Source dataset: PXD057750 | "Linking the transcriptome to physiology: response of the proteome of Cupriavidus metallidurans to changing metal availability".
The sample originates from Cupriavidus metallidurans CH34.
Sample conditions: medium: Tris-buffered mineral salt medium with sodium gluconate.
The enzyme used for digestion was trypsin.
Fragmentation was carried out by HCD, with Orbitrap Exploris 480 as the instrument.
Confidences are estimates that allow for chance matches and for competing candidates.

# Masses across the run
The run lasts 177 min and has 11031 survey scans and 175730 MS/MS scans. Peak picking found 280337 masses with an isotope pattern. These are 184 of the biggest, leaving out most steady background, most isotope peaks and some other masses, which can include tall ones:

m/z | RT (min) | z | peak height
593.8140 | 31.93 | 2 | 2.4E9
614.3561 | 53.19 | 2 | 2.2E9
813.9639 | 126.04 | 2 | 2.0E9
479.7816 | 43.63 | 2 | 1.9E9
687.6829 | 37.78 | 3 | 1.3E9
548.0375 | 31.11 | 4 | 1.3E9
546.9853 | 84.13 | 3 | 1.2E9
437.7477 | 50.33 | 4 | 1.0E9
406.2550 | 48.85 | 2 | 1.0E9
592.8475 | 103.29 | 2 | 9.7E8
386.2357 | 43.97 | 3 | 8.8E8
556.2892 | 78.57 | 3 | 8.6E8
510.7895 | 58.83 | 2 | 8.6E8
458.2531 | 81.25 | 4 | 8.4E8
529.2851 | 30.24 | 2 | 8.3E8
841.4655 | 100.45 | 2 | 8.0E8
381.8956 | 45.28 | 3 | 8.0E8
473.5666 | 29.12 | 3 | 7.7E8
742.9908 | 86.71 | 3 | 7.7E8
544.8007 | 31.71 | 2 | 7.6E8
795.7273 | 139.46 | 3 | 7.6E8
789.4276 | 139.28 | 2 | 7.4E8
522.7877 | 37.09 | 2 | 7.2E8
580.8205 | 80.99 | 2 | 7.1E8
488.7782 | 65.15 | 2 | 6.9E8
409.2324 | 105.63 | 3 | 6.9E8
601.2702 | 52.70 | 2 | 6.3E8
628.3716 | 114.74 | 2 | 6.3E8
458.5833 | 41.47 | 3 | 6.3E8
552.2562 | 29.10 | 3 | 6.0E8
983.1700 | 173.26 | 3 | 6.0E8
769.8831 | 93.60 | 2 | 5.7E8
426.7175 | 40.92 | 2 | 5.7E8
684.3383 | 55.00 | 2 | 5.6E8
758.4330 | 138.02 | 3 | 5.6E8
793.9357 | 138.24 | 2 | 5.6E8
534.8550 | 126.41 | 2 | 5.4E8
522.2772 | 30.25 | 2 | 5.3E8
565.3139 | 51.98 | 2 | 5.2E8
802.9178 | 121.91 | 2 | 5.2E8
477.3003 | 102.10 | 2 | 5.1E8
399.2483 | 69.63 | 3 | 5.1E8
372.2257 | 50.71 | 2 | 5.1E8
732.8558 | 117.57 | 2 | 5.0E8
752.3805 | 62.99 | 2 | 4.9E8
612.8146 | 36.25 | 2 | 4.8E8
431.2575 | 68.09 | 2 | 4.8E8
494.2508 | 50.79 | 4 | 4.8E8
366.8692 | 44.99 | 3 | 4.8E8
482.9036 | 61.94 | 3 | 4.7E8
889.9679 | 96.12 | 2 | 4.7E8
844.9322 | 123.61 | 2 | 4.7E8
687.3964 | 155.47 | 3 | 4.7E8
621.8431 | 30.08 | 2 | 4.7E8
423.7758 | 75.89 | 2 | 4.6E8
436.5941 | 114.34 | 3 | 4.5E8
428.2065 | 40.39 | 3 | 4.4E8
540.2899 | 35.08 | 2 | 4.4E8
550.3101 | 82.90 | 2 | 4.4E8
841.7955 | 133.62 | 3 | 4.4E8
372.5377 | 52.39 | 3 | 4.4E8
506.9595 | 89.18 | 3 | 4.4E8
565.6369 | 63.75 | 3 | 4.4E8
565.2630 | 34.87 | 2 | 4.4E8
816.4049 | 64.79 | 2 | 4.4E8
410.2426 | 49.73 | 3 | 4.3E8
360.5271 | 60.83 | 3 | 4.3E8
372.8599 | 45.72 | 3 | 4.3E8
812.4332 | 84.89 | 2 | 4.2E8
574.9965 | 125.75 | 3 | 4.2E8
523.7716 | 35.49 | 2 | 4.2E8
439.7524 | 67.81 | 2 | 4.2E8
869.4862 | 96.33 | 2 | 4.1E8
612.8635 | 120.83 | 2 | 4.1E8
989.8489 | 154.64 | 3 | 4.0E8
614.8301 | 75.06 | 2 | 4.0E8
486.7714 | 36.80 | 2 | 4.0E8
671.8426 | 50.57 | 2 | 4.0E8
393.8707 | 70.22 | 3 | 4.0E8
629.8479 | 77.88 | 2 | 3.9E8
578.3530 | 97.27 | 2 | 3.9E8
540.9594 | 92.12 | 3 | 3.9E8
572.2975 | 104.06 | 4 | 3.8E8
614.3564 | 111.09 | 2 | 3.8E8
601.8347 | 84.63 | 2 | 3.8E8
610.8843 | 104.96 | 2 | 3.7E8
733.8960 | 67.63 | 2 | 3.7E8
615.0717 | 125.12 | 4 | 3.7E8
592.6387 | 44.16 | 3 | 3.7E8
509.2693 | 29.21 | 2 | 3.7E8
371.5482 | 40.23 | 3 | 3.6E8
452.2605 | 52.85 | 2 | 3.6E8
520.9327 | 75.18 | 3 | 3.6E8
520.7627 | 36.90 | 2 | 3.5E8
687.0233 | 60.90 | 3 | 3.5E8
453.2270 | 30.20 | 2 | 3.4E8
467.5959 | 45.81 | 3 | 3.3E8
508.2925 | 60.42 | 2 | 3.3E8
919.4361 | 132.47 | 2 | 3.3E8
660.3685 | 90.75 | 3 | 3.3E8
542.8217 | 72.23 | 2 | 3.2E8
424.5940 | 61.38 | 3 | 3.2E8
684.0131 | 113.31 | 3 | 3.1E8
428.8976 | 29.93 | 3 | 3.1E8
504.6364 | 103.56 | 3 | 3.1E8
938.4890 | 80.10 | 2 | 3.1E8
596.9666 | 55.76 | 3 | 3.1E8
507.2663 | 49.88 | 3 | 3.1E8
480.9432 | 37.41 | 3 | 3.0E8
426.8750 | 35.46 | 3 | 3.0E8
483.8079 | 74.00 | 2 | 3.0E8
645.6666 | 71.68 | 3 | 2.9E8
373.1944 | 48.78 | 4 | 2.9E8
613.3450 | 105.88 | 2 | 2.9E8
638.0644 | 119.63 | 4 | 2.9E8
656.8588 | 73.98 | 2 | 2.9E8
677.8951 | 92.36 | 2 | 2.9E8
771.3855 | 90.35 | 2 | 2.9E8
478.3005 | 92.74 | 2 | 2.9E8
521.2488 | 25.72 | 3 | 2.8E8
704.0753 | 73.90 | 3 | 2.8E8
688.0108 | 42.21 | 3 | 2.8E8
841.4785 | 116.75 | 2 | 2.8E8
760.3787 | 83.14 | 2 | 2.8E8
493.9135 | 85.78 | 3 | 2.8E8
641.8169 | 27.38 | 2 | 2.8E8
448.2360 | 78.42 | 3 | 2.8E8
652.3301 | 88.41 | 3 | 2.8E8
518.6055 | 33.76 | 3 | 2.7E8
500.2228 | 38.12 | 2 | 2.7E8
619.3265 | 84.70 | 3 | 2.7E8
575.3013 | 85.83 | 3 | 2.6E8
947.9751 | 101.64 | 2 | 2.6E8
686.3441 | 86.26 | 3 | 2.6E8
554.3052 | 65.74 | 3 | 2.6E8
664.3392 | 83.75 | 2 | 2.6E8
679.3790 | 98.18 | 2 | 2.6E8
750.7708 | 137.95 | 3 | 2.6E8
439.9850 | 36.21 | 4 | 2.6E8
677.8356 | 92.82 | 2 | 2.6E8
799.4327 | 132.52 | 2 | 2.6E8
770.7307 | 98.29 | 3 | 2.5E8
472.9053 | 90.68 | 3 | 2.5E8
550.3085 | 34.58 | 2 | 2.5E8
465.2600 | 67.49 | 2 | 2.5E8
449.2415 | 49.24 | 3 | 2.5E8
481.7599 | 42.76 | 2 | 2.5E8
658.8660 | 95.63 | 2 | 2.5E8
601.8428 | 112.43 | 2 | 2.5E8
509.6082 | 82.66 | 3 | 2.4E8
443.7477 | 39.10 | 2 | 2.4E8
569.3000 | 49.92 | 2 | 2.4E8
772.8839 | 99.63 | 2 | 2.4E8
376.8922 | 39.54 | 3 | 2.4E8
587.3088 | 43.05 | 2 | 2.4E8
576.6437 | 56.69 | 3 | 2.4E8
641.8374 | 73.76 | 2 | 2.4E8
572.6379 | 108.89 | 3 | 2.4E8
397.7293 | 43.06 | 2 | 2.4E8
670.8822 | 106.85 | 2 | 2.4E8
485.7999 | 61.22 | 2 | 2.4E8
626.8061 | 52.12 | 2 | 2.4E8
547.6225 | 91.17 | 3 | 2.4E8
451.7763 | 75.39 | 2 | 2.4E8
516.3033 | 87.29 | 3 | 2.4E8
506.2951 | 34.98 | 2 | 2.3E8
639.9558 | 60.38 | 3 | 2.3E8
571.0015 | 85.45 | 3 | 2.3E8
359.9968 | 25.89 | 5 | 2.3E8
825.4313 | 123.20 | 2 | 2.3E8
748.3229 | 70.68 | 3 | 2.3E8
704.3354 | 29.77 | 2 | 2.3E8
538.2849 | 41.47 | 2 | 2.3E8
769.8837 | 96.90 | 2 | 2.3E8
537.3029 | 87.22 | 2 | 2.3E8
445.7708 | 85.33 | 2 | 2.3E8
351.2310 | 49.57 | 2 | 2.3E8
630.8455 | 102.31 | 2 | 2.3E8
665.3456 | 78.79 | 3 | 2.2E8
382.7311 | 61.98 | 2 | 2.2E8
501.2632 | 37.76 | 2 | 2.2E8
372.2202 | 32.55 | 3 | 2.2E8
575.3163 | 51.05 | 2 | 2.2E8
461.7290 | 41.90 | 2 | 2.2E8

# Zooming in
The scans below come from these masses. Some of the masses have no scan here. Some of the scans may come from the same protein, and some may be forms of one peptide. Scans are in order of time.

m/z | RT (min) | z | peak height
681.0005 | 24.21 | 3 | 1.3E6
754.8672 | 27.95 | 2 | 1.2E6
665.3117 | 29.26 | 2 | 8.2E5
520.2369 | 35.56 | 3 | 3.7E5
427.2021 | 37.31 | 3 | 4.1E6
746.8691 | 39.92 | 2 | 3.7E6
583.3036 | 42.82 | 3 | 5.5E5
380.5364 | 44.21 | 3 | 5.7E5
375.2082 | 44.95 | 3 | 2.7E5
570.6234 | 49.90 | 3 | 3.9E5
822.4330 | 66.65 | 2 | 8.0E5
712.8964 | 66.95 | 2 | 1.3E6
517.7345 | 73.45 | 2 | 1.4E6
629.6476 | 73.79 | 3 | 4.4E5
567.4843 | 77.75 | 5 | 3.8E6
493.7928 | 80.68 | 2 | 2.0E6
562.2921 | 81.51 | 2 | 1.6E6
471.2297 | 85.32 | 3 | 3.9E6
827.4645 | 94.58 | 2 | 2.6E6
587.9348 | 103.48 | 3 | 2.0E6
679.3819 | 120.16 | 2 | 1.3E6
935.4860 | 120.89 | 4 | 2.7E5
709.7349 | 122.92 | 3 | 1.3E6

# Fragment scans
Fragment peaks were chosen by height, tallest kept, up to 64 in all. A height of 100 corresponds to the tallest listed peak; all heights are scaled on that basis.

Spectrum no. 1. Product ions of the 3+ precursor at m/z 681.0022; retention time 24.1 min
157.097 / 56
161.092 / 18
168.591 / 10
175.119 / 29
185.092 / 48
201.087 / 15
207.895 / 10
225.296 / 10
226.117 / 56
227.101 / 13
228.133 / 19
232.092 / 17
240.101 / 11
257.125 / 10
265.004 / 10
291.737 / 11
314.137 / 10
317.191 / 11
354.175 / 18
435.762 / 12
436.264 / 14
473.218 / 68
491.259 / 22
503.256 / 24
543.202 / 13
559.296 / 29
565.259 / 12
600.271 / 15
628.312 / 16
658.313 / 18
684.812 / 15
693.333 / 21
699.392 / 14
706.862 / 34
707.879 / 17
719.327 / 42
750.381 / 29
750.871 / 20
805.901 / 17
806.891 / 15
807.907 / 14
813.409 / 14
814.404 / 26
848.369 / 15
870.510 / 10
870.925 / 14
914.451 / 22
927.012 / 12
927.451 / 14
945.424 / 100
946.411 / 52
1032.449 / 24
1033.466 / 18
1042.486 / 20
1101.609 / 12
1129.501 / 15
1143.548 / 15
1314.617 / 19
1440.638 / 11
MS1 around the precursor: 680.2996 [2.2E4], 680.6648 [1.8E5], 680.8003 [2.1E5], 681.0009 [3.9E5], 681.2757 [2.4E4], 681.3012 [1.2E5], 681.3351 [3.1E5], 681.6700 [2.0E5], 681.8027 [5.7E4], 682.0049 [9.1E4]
Peptide call: VGAAEAGVAGNTQTGQHTAGSR selected as M+1 (prob. 99%)
What each peak is: 157.097 = b(2) | 175.119 = y(1) | 914.451 = y(9) | 491.259 = y(5) | 693.333 = y(14)^2+ | 1042.486 = y(10) | 228.133 = b(3) | 1314.617 = y(13) | 628.312 = y(6) | 684.812 = y(14)-17^2+ | 806.891 = y(17)^2+ | 1143.548 = y(11) | 813.409 = y(8)

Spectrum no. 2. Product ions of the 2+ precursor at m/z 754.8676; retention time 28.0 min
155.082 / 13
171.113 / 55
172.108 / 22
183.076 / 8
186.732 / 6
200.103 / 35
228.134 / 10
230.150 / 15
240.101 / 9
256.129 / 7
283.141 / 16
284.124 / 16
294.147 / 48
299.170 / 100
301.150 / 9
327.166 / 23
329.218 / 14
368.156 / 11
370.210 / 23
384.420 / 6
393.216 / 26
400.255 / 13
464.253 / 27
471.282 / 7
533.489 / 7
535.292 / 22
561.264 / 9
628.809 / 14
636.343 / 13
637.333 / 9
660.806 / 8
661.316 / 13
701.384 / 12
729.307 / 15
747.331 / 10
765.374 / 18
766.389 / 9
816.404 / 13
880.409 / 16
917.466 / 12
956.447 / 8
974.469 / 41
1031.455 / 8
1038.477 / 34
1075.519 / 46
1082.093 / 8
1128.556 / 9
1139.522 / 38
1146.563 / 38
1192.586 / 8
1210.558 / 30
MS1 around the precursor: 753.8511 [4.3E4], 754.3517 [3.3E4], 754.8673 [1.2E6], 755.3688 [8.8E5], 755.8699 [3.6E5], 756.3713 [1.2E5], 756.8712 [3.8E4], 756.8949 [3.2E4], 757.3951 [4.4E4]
Peptide call: AVQATGTDETAAVM[+15.9949]K (prob. 99%)
What each peak is: 299.170 = b(3) | 171.113 = b(2) | 294.147 = y(2) | 1075.519 = y(11)-64 | 1146.563 = y(12)-64 | 1139.522 = y(11) | 200.103 = int(QA) | 1038.477 = y(10) | 1210.558 = y(12) | 464.253 = y(4) | 393.216 = y(3) | 370.210 = b(4) | 172.108 = int(QA-28) | 535.292 = y(5) | 765.374 = y(7) | 283.141 = int(QAT-18) | 880.409 = y(8) | 230.150 = y(2)-64 | 329.218 = y(3)-64 | 636.343 = y(6) | 400.255 = y(4)-64 | 816.404 = y(8)-64 | 701.384 = y(7)-64 | 228.134 = int(VQ) | 561.264 = y(11)-18^2+ | 301.150 = int(QAT) | 660.806 = y(13)-18^2+

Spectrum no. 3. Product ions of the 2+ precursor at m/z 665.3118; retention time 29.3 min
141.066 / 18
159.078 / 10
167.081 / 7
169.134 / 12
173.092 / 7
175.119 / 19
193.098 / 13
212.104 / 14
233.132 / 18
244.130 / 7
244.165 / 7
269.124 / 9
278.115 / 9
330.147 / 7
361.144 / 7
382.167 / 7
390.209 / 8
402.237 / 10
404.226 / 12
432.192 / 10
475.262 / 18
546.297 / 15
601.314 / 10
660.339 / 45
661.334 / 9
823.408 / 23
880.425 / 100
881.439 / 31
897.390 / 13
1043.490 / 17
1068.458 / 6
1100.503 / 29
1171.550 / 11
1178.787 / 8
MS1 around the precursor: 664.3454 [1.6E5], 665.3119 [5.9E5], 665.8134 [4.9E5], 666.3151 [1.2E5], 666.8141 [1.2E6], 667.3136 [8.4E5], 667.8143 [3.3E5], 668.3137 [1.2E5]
Peptide call: GTAGYGYNAATGAR (prob. 99%)
What each peak is: 880.425 = y(9) | 660.339 = y(7) | 1100.503 = y(11) | 823.408 = y(8) | 175.119 = y(1) | 475.262 = y(5) | 141.066 = b(2)-18 | 1043.490 = y(10) | 546.297 = y(6) | 212.104 = b(3)-18 | 404.226 = y(4) | 1171.550 = y(12) | 432.192 = b(5)-18 | 159.078 = b(2) | 269.124 = b(4)-18 | 278.115 = int(YN) | 244.130 = int(AAT) | 173.092 = int(TA)

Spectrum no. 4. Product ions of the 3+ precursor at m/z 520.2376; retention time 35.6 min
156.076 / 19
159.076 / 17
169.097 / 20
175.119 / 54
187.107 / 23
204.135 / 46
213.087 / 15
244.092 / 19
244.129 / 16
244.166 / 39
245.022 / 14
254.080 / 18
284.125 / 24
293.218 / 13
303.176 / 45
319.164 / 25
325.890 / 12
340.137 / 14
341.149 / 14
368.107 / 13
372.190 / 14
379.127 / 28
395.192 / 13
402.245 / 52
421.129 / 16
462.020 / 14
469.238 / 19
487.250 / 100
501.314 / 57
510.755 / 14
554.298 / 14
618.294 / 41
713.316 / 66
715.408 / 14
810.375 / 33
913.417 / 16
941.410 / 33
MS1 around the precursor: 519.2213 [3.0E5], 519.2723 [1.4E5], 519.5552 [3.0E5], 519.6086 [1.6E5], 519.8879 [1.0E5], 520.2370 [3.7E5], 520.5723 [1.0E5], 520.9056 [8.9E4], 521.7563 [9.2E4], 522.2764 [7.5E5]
Peptide call: DQTRPDPMMPADGK (prob. 99%)
What each peak is: 487.250 = y(5) | 713.316 = b(6) | 204.135 = y(2) | 618.294 = y(6) | 810.375 = b(7) | 941.410 = b(8) | 319.164 = y(3) | 284.125 = int(PAD) | 187.107 = y(2)-17 | 169.097 = int(PA) | 244.092 = b(2) | 469.238 = y(5)-18 | 913.417 = a(8) | 244.129 = y(5)^2+ | 213.087 = int(PD) | 372.190 = y(4)-18

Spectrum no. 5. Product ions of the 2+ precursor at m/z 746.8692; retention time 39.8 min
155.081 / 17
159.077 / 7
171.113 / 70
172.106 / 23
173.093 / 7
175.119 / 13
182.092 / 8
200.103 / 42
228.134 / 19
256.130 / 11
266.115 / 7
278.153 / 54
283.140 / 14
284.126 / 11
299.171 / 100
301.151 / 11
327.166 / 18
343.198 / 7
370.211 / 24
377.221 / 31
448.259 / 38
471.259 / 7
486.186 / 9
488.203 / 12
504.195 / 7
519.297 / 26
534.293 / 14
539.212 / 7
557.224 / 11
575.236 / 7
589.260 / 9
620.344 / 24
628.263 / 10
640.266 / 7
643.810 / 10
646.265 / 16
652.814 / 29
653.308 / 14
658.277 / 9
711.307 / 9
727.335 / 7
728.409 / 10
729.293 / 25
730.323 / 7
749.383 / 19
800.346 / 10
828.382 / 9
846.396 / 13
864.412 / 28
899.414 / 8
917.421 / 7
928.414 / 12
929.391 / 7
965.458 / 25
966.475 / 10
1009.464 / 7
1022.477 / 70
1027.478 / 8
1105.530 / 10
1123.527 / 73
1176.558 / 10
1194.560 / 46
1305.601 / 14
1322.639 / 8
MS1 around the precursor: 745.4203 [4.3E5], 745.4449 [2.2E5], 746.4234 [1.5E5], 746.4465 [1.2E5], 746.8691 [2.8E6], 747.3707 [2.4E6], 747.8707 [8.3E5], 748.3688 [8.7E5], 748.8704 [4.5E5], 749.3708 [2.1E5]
Relative to scan 2, the neutral mass is about 16.00 Da lighter. Recurring here: scan 2's b(2), b(3) and b(4). Shifted by that mass: scan 2's y(2) to 278.153, y(3) to 377.221, y(4) to 448.259, y(5) to 519.297, y(6) to 620.344.
Peptide call: AVQATGTDETAAVMK (prob. 99%)
What each peak is: 299.171 = b(3) | 1123.527 = y(11) | 171.113 = b(2) | 1022.477 = y(10) | 278.153 = y(2) | 1194.560 = y(12) | 200.103 = int(QA) | 448.259 = y(4) | 377.221 = y(3) | 652.814 = y(13)-18^2+ | 864.412 = y(8) | 519.297 = y(5) | 965.458 = y(9) | 370.211 = b(4) | 620.344 = y(6) | 172.106 = int(QA-28) | 228.134 = int(VQ) | 749.383 = y(7) | 155.081 = int(AT-18) | 283.140 = int(QAT-18) | 653.308 = y(13)-17^2+ | 1305.601 = y(13)-17 | 846.396 = y(8)-18 | 301.151 = int(QAT) | 1176.558 = y(12)-18 | 1105.530 = y(11)-18 | 1322.639 = y(13) | 1027.478 = b(11)-18 | 173.093 = int(AT) | 159.077 = int(TG) | 343.198 = int(TAAV) | 471.259 = b(5)

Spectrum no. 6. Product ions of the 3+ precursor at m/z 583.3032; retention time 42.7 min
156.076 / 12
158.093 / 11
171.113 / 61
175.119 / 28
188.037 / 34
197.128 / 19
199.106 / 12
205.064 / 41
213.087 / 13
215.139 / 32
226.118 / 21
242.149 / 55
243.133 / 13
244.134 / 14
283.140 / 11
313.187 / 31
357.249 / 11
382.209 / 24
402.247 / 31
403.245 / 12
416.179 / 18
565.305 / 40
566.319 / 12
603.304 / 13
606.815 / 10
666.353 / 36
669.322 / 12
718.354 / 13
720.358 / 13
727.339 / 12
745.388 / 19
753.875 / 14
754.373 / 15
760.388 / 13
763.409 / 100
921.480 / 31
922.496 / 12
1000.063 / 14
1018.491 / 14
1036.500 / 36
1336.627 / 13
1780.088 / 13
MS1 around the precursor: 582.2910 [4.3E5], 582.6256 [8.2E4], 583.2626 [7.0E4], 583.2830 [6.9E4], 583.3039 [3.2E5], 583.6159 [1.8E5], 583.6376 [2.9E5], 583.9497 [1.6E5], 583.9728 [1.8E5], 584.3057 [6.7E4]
Peptide call: AAVAVGDKDGTPTYGVAR (prob. 98%)
What each peak is: 763.409 = y(7) | 171.113 = int(AV) | 242.149 = b(3) | 565.305 = y(5) | 666.353 = y(6) | 1036.500 = y(10) | 313.187 = b(4) | 921.480 = y(9) | 402.247 = y(4) | 175.119 = y(1) | 382.209 = y(7)^2+ | 745.388 = y(7)-18 | 416.179 = int(GDKD) | 754.373 = y(15)^2+ M+1 | 753.875 = y(15)^2+ | 1018.491 = y(10)-18 | 718.354 = y(14)^2+ | 1336.627 = y(13) | 199.106 = int(TP) | 158.093 = y(1)-17

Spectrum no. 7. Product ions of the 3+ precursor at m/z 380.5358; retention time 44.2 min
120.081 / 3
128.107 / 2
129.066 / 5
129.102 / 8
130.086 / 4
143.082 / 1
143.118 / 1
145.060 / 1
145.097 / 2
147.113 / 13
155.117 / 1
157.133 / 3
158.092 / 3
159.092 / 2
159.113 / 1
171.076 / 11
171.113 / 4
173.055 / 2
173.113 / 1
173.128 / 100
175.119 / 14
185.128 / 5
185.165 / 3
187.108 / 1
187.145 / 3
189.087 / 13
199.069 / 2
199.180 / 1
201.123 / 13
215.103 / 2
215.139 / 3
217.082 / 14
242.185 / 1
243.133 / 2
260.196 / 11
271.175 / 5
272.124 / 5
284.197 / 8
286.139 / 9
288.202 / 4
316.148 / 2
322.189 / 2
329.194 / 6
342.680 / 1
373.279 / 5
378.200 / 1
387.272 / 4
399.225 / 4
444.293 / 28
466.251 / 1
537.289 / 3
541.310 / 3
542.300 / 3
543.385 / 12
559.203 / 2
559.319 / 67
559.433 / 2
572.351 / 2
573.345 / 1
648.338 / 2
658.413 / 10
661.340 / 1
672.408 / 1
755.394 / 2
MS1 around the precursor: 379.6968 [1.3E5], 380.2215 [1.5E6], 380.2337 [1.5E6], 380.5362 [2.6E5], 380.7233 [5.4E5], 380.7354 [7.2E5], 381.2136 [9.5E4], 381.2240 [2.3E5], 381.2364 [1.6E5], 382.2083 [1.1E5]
Peptide call: AALEAFAHPGR (prob. 90%)
What each peak is: 175.119 = y(1) | 329.194 = y(3) | 537.289 = y(5) | 120.081 = imm F | 158.092 = y(1)-17 | 755.394 = y(7) | 378.200 = y(7)^2+ | 466.251 = y(4) | 143.082 = b(2) | 342.680 = y(6)^2+

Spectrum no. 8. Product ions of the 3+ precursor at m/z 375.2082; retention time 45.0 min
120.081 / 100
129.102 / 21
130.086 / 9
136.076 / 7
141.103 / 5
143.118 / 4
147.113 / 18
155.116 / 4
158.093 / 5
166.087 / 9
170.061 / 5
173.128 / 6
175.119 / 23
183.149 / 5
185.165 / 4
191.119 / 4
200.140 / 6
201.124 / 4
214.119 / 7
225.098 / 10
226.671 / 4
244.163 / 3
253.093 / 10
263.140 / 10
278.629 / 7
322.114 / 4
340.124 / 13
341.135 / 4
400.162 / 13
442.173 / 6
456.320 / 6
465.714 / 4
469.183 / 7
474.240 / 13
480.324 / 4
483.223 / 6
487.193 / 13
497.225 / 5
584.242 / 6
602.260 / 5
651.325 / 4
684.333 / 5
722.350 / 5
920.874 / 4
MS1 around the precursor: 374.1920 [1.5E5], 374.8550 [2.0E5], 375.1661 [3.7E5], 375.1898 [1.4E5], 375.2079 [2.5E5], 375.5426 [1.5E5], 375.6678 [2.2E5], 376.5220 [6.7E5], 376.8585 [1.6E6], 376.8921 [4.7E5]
Peptide call: not identified

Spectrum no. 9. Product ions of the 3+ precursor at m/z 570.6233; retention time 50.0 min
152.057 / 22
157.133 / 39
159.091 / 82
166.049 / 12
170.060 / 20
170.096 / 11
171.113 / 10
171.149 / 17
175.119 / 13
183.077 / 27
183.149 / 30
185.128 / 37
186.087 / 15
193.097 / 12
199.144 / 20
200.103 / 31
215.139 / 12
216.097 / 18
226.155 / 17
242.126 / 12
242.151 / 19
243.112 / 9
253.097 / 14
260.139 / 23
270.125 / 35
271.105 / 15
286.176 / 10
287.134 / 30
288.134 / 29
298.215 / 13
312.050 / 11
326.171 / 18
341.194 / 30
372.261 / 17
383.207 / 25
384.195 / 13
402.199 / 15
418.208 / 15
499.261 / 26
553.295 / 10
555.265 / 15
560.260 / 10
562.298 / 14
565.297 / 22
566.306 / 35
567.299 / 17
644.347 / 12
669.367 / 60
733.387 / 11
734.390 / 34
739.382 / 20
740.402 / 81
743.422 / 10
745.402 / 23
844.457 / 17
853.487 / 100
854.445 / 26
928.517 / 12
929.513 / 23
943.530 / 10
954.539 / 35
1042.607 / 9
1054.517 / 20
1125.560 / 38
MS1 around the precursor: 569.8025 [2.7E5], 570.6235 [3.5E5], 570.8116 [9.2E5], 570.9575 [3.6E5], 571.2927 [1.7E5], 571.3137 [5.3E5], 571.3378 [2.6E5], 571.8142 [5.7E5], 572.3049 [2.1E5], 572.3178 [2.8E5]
Peptide call: AQSGAAVASIDALHNER (prob. 99%)
What each peak is: 1125.560 = y(10) | 200.103 = b(2) | 287.134 = b(3) | 183.077 = b(2)-17 | 1054.517 = y(9) | 739.382 = y(6) | 555.265 = y(4) | 418.208 = y(3) | 175.119 = y(1)

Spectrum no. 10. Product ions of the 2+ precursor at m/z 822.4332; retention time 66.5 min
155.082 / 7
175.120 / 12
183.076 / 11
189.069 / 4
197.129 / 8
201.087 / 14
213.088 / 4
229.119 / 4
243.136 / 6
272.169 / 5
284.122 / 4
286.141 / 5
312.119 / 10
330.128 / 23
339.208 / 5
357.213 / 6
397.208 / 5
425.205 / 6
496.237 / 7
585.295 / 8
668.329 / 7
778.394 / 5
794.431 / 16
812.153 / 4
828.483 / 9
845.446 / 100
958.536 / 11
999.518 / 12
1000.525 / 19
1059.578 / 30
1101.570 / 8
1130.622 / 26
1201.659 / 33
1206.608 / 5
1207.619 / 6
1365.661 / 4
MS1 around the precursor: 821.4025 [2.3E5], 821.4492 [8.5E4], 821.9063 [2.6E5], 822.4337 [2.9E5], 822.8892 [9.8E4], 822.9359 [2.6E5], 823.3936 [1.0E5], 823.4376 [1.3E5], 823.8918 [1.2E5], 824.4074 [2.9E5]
Peptide call: EAEIAATIPQTASVSR (prob. 99%)
What each peak is: 845.446 = y(8) | 1201.659 = y(12) | 1059.578 = y(10) | 1130.622 = y(11) | 330.128 = b(3) | 201.087 = b(2) | 175.120 = y(1) | 958.536 = y(9) | 183.076 = b(2)-18 | 312.119 = b(3)-18 | 585.295 = b(6) | 668.329 = b(7)-18 | 496.237 = b(5)-18 | 243.136 = int(EI) | 425.205 = b(4)-18 | 357.213 = int(IAAT)

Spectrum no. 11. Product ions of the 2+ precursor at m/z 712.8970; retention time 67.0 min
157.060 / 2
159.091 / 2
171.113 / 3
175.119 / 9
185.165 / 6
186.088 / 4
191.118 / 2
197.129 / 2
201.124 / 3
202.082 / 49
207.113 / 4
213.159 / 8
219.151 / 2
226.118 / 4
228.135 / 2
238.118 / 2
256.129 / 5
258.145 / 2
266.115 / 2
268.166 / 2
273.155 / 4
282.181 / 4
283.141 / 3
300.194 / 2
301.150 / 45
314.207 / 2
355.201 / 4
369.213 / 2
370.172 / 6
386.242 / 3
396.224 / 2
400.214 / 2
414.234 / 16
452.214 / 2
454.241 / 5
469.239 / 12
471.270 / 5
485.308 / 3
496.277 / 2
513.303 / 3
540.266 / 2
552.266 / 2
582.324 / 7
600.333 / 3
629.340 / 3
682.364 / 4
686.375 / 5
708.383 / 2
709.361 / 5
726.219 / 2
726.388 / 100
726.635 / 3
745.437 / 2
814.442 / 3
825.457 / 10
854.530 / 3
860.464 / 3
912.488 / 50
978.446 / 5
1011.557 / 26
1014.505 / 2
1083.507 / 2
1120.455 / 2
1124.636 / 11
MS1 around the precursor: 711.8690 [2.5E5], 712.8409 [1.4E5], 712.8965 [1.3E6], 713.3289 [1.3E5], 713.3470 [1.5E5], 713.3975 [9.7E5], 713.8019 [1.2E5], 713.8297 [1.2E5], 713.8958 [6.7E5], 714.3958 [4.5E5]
Peptide call: SNVLVSVPGTPQAR (prob. 99%)
What each peak is: 726.388 = y(7) | 912.488 = y(9) | 202.082 = b(2) | 301.150 = b(3) | 1011.557 = y(10) | 414.234 = b(4) | 1124.636 = y(11) | 825.457 = y(8) | 175.119 = y(1) | 213.159 = int(VL) | 582.324 = b(6)-18 | 185.165 = int(VL-28) | 709.361 = y(7)-17 | 454.241 = y(4)-17 | 256.129 = int(PGT) | 471.270 = y(4) | 226.118 = int(PQ) | 273.155 = a(3) | 513.303 = b(5) | 283.141 = b(3)-18 | 485.308 = a(5) | 629.340 = y(6) | 600.333 = b(6) | 386.242 = a(4) | 708.383 = y(7)-18 | 197.129 = int(VP) | 396.224 = b(4)-18 | 496.277 = b(5)-17 | 238.118 = int(PGT-18)

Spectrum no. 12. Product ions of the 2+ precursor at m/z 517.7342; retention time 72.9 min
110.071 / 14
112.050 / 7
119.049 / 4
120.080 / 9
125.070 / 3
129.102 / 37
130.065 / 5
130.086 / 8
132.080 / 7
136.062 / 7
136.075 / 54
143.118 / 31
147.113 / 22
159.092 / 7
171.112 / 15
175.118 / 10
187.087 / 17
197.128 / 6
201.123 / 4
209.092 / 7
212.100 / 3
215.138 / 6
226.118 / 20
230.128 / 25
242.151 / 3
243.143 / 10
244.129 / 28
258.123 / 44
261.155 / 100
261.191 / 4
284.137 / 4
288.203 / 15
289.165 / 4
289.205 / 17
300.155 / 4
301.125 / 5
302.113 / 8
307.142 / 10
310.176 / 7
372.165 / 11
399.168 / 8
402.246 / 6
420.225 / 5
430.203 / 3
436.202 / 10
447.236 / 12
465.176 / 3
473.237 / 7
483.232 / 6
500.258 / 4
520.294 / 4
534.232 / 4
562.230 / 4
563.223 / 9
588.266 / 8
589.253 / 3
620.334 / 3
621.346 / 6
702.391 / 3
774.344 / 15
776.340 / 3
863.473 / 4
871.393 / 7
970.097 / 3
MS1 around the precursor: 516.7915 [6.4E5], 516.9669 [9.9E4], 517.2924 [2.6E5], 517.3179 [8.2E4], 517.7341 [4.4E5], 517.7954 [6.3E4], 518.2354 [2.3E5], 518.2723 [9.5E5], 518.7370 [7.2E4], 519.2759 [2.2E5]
Peptide call: YPWDYYK (prob. 99%)
What each peak is: 136.075 = imm Y | 129.102 = y(1)-18 | 147.113 = y(1) | 774.344 = y(5) | 436.202 = y(6)^2+ | 130.086 = y(1)-17 | 399.168 = int(PWD) | 588.266 = y(4) | 310.176 = y(2) | 473.237 = y(3) | 159.092 = imm W | 871.393 = y(6) | 562.230 = b(4) | 534.232 = a(4) | 465.176 = int(WDY)

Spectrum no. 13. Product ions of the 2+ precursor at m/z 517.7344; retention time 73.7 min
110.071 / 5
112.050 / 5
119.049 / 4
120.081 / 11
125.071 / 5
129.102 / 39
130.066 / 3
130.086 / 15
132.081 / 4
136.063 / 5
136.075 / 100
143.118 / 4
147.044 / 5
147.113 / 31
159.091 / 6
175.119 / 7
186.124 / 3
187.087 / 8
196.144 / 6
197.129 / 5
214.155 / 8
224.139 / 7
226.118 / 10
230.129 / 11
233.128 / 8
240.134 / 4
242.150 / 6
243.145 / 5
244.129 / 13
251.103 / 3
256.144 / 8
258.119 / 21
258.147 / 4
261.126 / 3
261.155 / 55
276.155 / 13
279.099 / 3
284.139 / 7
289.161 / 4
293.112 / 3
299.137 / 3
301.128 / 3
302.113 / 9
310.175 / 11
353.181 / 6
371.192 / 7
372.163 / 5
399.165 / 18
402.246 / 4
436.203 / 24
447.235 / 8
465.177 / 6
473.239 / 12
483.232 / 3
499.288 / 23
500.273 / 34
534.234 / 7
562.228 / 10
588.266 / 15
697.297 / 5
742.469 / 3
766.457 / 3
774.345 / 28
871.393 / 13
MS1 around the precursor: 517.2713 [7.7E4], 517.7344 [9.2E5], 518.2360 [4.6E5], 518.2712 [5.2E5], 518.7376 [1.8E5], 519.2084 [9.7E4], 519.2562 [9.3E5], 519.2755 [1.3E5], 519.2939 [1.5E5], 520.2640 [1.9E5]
The same precursor as scan 12. Recurring here: scan 12's b(4), y(1), y(2), y(3), y(4), y(5), y(6) and y(6)^2+.
Peptide call: YPWDYYK (prob. 99%)
What each peak is: 136.075 = imm Y | 129.102 = y(1)-18 | 147.113 = y(1) | 774.345 = y(5) | 436.203 = y(6)^2+ | 399.165 = int(PWD) | 130.086 = y(1)-17 | 588.266 = y(4) | 871.393 = y(6) | 473.239 = y(3) | 310.175 = y(2) | 562.228 = b(4) | 233.128 = a(2) | 534.234 = a(4) | 465.177 = int(WDY) | 159.091 = imm W | 261.126 = b(2)

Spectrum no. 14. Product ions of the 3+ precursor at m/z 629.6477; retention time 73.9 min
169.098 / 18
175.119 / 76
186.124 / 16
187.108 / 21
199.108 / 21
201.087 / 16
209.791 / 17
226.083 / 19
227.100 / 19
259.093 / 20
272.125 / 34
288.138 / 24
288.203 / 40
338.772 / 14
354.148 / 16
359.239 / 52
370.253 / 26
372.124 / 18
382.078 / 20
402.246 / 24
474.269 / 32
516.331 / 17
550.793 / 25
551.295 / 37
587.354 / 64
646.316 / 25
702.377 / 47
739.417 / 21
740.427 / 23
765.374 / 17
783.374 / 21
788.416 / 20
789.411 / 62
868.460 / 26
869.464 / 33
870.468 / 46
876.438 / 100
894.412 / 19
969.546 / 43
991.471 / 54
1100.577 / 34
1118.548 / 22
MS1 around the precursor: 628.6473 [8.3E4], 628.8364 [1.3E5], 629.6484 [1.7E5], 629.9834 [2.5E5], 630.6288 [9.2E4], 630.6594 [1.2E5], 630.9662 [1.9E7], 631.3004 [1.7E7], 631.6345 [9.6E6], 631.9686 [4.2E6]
Peptide call: no confident match

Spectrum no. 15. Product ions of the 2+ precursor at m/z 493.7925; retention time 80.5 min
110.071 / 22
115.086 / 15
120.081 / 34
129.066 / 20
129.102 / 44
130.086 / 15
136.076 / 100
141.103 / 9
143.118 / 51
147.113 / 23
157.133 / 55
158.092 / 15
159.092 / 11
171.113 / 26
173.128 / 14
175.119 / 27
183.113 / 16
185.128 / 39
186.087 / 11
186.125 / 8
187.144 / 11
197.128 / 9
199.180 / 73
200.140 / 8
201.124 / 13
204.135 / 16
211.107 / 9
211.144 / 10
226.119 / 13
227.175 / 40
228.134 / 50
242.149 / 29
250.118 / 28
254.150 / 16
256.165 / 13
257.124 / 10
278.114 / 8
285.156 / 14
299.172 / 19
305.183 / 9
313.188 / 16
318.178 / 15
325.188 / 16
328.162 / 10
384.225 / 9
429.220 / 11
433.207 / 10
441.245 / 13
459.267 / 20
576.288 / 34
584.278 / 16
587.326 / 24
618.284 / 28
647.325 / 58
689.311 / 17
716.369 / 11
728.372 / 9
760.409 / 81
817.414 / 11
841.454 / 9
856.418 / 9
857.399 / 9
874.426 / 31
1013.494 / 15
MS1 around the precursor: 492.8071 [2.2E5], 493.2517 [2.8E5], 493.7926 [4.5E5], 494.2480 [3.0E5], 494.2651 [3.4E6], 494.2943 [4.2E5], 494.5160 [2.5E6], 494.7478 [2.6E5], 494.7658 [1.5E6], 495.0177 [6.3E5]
Peptide call: LIIAGWTGR (prob. 99%)
What each peak is: 760.409 = y(7) | 199.180 = a(2) | 647.325 = y(6) | 227.175 = b(2) | 576.288 = y(5) | 242.149 = int(IAG) | 175.119 = y(1) | 158.092 = y(1)-17 | 159.092 = imm W

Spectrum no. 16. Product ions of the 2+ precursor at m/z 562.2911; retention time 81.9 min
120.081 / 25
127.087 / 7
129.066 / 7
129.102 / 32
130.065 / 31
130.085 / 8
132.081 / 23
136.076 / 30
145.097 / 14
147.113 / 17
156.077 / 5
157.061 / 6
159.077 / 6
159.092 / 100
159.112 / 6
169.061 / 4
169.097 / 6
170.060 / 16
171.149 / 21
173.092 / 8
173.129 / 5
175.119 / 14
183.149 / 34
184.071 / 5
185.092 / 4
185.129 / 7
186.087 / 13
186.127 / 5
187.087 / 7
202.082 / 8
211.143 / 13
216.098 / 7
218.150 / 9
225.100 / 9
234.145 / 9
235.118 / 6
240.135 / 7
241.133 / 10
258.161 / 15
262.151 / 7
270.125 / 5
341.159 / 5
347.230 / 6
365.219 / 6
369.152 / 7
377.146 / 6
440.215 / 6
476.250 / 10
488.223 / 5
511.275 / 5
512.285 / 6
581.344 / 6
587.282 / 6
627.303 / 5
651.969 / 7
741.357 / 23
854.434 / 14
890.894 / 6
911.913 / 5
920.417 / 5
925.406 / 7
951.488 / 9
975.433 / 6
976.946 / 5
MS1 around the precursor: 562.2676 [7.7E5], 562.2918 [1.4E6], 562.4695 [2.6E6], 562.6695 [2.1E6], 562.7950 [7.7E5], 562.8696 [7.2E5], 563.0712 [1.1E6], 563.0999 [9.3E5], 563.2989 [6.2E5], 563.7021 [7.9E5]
Peptide call: ATPINDFFAK (prob. 99%)
What each peak is: 129.102 = y(1)-18 | 120.081 = imm F | 741.357 = y(6) | 147.113 = y(1) | 145.097 = a(2) | 854.434 = y(7) | 476.250 = y(8)^2+ | 218.150 = y(2) | 951.488 = y(8) | 173.092 = b(2) | 130.085 = y(1)-17 | 377.146 = int(NDF) | 365.219 = y(3) | 512.285 = y(4) | 440.215 = int(PIND) | 587.282 = int(PINDF) | 627.303 = y(5)

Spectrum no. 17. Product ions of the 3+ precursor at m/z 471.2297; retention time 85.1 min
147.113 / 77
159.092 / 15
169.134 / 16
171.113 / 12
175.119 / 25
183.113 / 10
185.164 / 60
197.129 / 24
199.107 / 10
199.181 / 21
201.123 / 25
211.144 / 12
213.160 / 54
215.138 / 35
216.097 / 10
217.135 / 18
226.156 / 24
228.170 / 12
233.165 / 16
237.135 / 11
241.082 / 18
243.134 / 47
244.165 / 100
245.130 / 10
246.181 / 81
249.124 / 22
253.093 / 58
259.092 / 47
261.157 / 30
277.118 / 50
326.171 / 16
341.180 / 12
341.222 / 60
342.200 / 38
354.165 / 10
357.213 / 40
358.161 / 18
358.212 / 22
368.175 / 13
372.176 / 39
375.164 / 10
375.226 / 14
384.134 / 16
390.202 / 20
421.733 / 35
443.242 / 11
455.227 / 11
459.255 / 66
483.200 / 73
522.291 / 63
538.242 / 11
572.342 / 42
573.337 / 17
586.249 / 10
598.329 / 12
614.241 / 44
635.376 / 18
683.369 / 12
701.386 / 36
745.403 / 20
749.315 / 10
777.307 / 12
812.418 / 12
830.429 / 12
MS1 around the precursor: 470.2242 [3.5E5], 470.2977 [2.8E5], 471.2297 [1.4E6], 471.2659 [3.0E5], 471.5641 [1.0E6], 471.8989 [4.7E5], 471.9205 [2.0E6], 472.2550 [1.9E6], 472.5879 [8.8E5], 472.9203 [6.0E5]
Peptide call: MVHDMYLFEVK (prob. 99%)
What each peak is: 246.181 = y(2) | 147.113 = y(1) | 483.200 = b(4) | 522.291 = y(4) | 614.241 = b(5) | 357.213 = y(3)-18 | 390.202 = int(LFE) | 635.376 = y(5) | 384.134 = int(HDM) | 375.226 = y(3) | 368.175 = b(3) | 777.307 = b(6) | 228.170 = y(2)-18 | 586.249 = a(5) | 749.315 = a(6)

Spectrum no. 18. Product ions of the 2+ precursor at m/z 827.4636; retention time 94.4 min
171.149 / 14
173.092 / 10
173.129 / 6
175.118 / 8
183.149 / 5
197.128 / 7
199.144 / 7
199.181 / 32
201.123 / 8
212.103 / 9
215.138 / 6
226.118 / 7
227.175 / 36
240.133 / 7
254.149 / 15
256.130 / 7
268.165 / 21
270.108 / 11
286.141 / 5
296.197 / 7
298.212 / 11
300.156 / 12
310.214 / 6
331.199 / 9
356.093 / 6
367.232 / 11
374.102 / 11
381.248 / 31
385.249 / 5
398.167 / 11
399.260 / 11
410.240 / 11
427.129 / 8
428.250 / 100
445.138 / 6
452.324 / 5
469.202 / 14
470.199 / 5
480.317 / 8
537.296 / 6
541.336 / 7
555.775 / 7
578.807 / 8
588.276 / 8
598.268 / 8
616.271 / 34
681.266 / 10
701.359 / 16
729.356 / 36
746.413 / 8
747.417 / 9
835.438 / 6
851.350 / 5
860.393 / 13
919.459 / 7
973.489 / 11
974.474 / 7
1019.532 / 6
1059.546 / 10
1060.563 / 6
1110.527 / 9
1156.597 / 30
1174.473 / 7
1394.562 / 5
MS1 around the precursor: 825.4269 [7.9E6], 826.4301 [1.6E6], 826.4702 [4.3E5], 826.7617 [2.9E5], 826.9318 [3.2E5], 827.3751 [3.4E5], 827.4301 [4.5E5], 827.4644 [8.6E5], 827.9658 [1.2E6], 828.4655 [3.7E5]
Peptide call: LLATVPGDQAFIPPSK (prob. 99%)
What each peak is: 428.250 = y(4) | 227.175 = b(2) | 616.271 = int(PGDQAF) | 199.181 = a(2) | 381.248 = b(4)-18 | 1156.597 = y(11) | 254.149 = int(VPG) | 469.202 = int(PGDQA) | 399.260 = b(4) | 298.212 = b(3) | 270.108 = int(PGD) | 410.240 = y(4)-18 | 398.167 = int(PGDQ) | 1059.546 = y(10) | 331.199 = y(3) | 480.317 = b(5)-18 | 578.807 = y(11)^2+ | 541.336 = y(5)

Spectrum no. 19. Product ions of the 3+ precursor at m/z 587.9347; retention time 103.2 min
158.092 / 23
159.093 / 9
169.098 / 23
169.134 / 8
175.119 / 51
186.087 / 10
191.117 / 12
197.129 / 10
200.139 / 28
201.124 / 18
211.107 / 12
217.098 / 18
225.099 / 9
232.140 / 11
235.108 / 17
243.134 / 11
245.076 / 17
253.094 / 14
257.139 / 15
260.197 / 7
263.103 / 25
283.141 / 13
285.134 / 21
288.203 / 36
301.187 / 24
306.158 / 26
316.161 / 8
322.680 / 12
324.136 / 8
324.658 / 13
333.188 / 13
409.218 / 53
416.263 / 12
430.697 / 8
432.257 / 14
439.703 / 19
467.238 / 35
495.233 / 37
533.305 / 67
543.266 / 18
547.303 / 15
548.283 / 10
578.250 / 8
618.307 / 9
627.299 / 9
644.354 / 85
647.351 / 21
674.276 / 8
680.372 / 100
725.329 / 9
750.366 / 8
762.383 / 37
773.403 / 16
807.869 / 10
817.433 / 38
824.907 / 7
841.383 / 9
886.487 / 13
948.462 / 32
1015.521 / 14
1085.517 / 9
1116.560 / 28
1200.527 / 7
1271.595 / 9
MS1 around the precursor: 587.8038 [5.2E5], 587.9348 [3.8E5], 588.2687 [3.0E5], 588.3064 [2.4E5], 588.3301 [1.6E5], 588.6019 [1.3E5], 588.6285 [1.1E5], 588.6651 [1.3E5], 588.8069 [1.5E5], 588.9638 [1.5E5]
Peptide call: FDEVADHWDVLEMR (prob. 99%)
What each peak is: 175.119 = y(1) | 762.383 = y(6) | 948.462 = y(7) | 306.158 = y(2) | 263.103 = b(2) | 158.092 = y(1)-17 | 647.351 = y(5) | 543.266 = y(8)^2+ | 235.108 = a(2) | 548.283 = y(4) | 807.869 = y(13)^2+ | 1271.595 = y(10) | 627.299 = y(10)-18^2+ | 159.093 = imm W | 1085.517 = y(8) | 750.366 = y(12)^2+ | 1200.527 = y(9)

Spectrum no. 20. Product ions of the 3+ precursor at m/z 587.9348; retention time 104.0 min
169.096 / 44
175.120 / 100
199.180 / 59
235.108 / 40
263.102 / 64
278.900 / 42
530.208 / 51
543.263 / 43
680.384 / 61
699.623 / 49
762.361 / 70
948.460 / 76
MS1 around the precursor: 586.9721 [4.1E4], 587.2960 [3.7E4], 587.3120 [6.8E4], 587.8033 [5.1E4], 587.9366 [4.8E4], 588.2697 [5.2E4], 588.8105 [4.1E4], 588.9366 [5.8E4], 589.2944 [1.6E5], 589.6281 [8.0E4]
The same precursor as scan 19. Recurring here: scan 19's b(2), y(1), y(7) and y(8)^2+.
Peptide call: FDEVADHWDVLEMR (prob. 90%)
What each peak is: 175.120 = y(1) | 948.460 = y(7) | 263.102 = b(2) | 543.263 = y(8)^2+ | 235.108 = a(2)

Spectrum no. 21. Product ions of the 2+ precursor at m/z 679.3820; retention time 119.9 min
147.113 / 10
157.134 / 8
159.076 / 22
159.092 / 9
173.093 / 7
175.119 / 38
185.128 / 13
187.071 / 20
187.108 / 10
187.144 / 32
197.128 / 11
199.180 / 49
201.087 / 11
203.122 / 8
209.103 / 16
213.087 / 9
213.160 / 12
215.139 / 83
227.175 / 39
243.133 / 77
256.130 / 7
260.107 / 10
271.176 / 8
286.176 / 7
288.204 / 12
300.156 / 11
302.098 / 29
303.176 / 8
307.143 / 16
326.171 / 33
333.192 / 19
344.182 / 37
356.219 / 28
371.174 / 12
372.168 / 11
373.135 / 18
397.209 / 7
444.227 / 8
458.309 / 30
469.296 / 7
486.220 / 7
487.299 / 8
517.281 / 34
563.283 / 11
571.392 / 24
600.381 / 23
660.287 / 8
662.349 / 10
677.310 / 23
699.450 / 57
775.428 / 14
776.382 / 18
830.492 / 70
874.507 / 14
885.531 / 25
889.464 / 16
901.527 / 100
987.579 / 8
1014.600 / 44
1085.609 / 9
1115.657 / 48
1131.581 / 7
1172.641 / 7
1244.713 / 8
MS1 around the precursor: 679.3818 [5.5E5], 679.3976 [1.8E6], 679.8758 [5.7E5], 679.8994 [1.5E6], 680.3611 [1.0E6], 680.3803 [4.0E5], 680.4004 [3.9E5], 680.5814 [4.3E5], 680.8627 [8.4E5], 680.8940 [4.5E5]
Peptide call: LLEILVC[+57.0215]PLC[+57.0215]K (prob. 99%)
What each peak is: 199.180 = a(2) | 227.175 = b(2) | 517.281 = y(4) | 356.219 = b(3) | 677.310 = y(5) | 776.382 = y(6) | 307.143 = y(2) | 889.464 = y(7) | 147.113 = y(1) | 660.287 = y(5)-17 | 1131.581 = y(9)

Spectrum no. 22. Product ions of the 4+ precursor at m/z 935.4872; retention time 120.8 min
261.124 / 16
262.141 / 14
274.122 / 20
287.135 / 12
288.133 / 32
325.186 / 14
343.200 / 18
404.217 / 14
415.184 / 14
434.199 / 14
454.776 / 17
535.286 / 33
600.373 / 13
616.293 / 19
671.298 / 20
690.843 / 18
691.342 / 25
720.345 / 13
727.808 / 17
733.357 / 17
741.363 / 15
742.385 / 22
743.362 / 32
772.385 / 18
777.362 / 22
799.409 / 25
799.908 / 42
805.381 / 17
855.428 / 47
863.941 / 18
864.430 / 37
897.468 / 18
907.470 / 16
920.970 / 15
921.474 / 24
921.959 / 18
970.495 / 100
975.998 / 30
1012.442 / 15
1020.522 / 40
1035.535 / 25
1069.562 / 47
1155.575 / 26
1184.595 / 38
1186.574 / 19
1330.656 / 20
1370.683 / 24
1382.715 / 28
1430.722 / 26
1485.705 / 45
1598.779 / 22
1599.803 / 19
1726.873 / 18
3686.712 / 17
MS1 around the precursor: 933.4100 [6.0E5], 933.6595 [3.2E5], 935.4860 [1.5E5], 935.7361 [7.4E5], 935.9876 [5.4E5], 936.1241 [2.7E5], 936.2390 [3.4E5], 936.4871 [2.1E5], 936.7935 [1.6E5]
Peptide call: FSAQADIDKPSGLVQLTQIQIDSVDVPTRPDAADK (prob. 90%)
What each peak is: 970.495 = y(9) | 1069.562 = y(10) | 855.428 = y(8)-18 | 1485.705 = y(14) | 799.908 = y(15)^2+ | 1184.595 = y(11) | 535.286 = y(10)^2+ | 288.133 = b(3)-18 | 743.362 = y(14)^2+ | 975.998 = y(18)-17^2+ | 1370.683 = y(13) | 1598.779 = y(15) | 1330.656 = b(13) | 616.293 = y(6) | 1726.873 = y(16) | 863.941 = y(16)^2+ | 343.200 = int(QLT) | 772.385 = y(7) | 733.357 = b(7) | 434.199 = b(4) | 325.186 = int(QLT-18) | 415.184 = int(ADID) | 262.141 = y(2) | 404.217 = y(4) | 287.135 = int(SAQ)

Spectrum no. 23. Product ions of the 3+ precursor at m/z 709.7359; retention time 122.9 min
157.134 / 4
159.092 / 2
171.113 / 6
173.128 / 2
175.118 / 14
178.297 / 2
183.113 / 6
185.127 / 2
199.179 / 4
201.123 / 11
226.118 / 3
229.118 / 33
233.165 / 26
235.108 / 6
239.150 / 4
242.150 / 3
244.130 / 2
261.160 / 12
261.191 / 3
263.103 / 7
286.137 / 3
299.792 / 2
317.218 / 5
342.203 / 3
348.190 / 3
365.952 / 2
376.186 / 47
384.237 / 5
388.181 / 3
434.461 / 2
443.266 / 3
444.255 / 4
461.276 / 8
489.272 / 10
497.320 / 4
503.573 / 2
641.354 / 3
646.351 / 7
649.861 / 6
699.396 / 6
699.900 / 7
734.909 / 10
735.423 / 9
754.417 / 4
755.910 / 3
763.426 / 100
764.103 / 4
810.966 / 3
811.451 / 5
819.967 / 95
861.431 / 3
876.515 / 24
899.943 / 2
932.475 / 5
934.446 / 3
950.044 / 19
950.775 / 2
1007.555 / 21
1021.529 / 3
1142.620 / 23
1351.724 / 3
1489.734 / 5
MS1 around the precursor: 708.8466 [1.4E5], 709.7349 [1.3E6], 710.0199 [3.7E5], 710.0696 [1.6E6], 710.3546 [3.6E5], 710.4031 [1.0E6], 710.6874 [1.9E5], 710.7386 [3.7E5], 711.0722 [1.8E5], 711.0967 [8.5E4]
Peptide call: IDFILGAVRPLASQGLATER (prob. 99%)
What each peak is: 763.426 = y(15)^2+ | 819.967 = y(16)^2+ | 376.186 = b(3) | 229.118 = b(2) | 233.165 = int(FI-28) | 876.515 = y(17)^2+ | 1142.620 = y(11) | 1007.555 = y(19)^2+ | 950.044 = y(18)^2+ | 175.118 = y(1) | 261.160 = int(FI) | 201.123 = a(2) | 489.272 = b(4) | 734.909 = y(14)^2+ | 461.276 = a(4) | 263.103 = int(DF) | 646.351 = y(6) | 699.900 = y(13)^2+ M+1 | 649.861 = y(12)^2+ | 235.108 = int(DF-28) | 699.396 = y(13)^2+ | 171.113 = int(LG) | 384.237 = int(GAVR) | 932.475 = y(9) | 811.451 = y(16)-17^2+ | 157.134 = int(LA-28) | 754.417 = y(15)-18^2+ | 348.190 = a(3) | 242.150 = int(LGA) | 810.966 = y(16)-18^2+ | 388.181 = y(3)-17 | 185.127 = int(LA)

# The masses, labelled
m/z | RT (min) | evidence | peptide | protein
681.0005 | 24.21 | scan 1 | VGAAEAGVAGNTQTGQHTAGSR selected as M+1 | Carbohydrate-binding family V/XII (Q1LID5)
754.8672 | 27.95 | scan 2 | AVQATGTDETAAVM[+15.9949]K | ABC-type transporter, periplasmic component possible urea/short-chain amide ABC transporter up with Au (Q1LMV3)
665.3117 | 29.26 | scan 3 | GTAGYGYNAATGAR | Carbohydrate-binding family V/XII (Q1LID5)
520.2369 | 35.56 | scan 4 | DQTRPDPMMPADGK | Carbohydrate-binding family V/XII (Q1LID5)
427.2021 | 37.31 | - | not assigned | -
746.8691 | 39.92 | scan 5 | AVQATGTDETAAVMK | ABC-type transporter, periplasmic component possible urea/short-chain amide ABC transporter up with Au (Q1LMV3)
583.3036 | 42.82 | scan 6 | AAVAVGDKDGTPTYGVAR | Carbohydrate-binding family V/XII (Q1LID5)
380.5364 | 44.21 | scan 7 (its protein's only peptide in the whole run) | AALEAFAHPGR | phnH (rests on one peptide)
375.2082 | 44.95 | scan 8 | not assigned | -
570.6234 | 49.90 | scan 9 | AQSGAAVASIDALHNER | Transcriptional regulator, LysR family (Q1LGZ7)
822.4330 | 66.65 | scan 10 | EAEIAATIPQTASVSR | Carbohydrate-binding family V/XII (Q1LID5)
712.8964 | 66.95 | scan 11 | SNVLVSVPGTPQAR | Carbohydrate-binding family V/XII (Q1LID5)
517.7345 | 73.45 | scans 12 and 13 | YPWDYYK | ABC-type transporter, periplasmic component possible urea/short-chain amide ABC transporter up with Au (Q1LMV3)
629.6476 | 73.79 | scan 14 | not assigned | -
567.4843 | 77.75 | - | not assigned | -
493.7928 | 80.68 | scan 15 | LIIAGWTGR | DUF2848 domain-containing protein (Q1LM19)
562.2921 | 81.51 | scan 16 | ATPINDFFAK | ABC-type transporter, periplasmic component possible urea/short-chain amide ABC transporter up with Au (Q1LMV3)
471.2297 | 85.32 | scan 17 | MVHDMYLFEVK | ABC-type transporter, periplasmic component possible urea/short-chain amide ABC transporter up with Au (Q1LMV3)
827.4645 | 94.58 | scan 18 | LLATVPGDQAFIPPSK | ABC-type transporter, periplasmic component possible urea/short-chain amide ABC transporter up with Au (Q1LMV3)
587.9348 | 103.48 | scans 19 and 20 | FDEVADHWDVLEMR | DUF2848 domain-containing protein (Q1LM19)
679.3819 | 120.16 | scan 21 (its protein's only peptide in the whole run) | LLEILVC[+57.0215]PLC[+57.0215]K | Rmet_0534 (rests on one peptide)
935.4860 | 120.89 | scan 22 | FSAQADIDKPSGLVQLTQIQIDSVDVPTRPDAADK | Carbohydrate-binding family V/XII (Q1LID5)
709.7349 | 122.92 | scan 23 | IDFILGAVRPLASQGLATER | Transcriptional regulator, LysR family (Q1LGZ7)

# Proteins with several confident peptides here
- Scans 1, 3, 4, 6, 10, 11 and 22: 7 peptides of Carbohydrate-binding family V/XII (Rmet_3219, Q1LID5). These scans cover residues 76-128, 258-271, 364-393, 606-619 and 683-704 of its 811 residues.
- Scans 2, 5, 12, 13, 16, 17 and 18: 5 peptides of ABC-type transporter, periplasmic component possible urea/short-chain amide ABC transporter up with Au (Rmet_1640, Q1LMV3). These scans cover residues 328-342, 346-355, 365-375 and 382-404 of its 412 residues.
- Scans 9 and 23: 2 peptides of Transcriptional regulator, LysR family (Rmet_3707, Q1LGZ7). These scans cover residues 90-106 and 243-262 of its 406 residues.
- Scans 15, 19 and 20: 2 peptides of DUF2848 domain-containing protein (Rmet_1928, Q1LM19). These scans cover residues 21-29 and 127-140 of its 225 residues.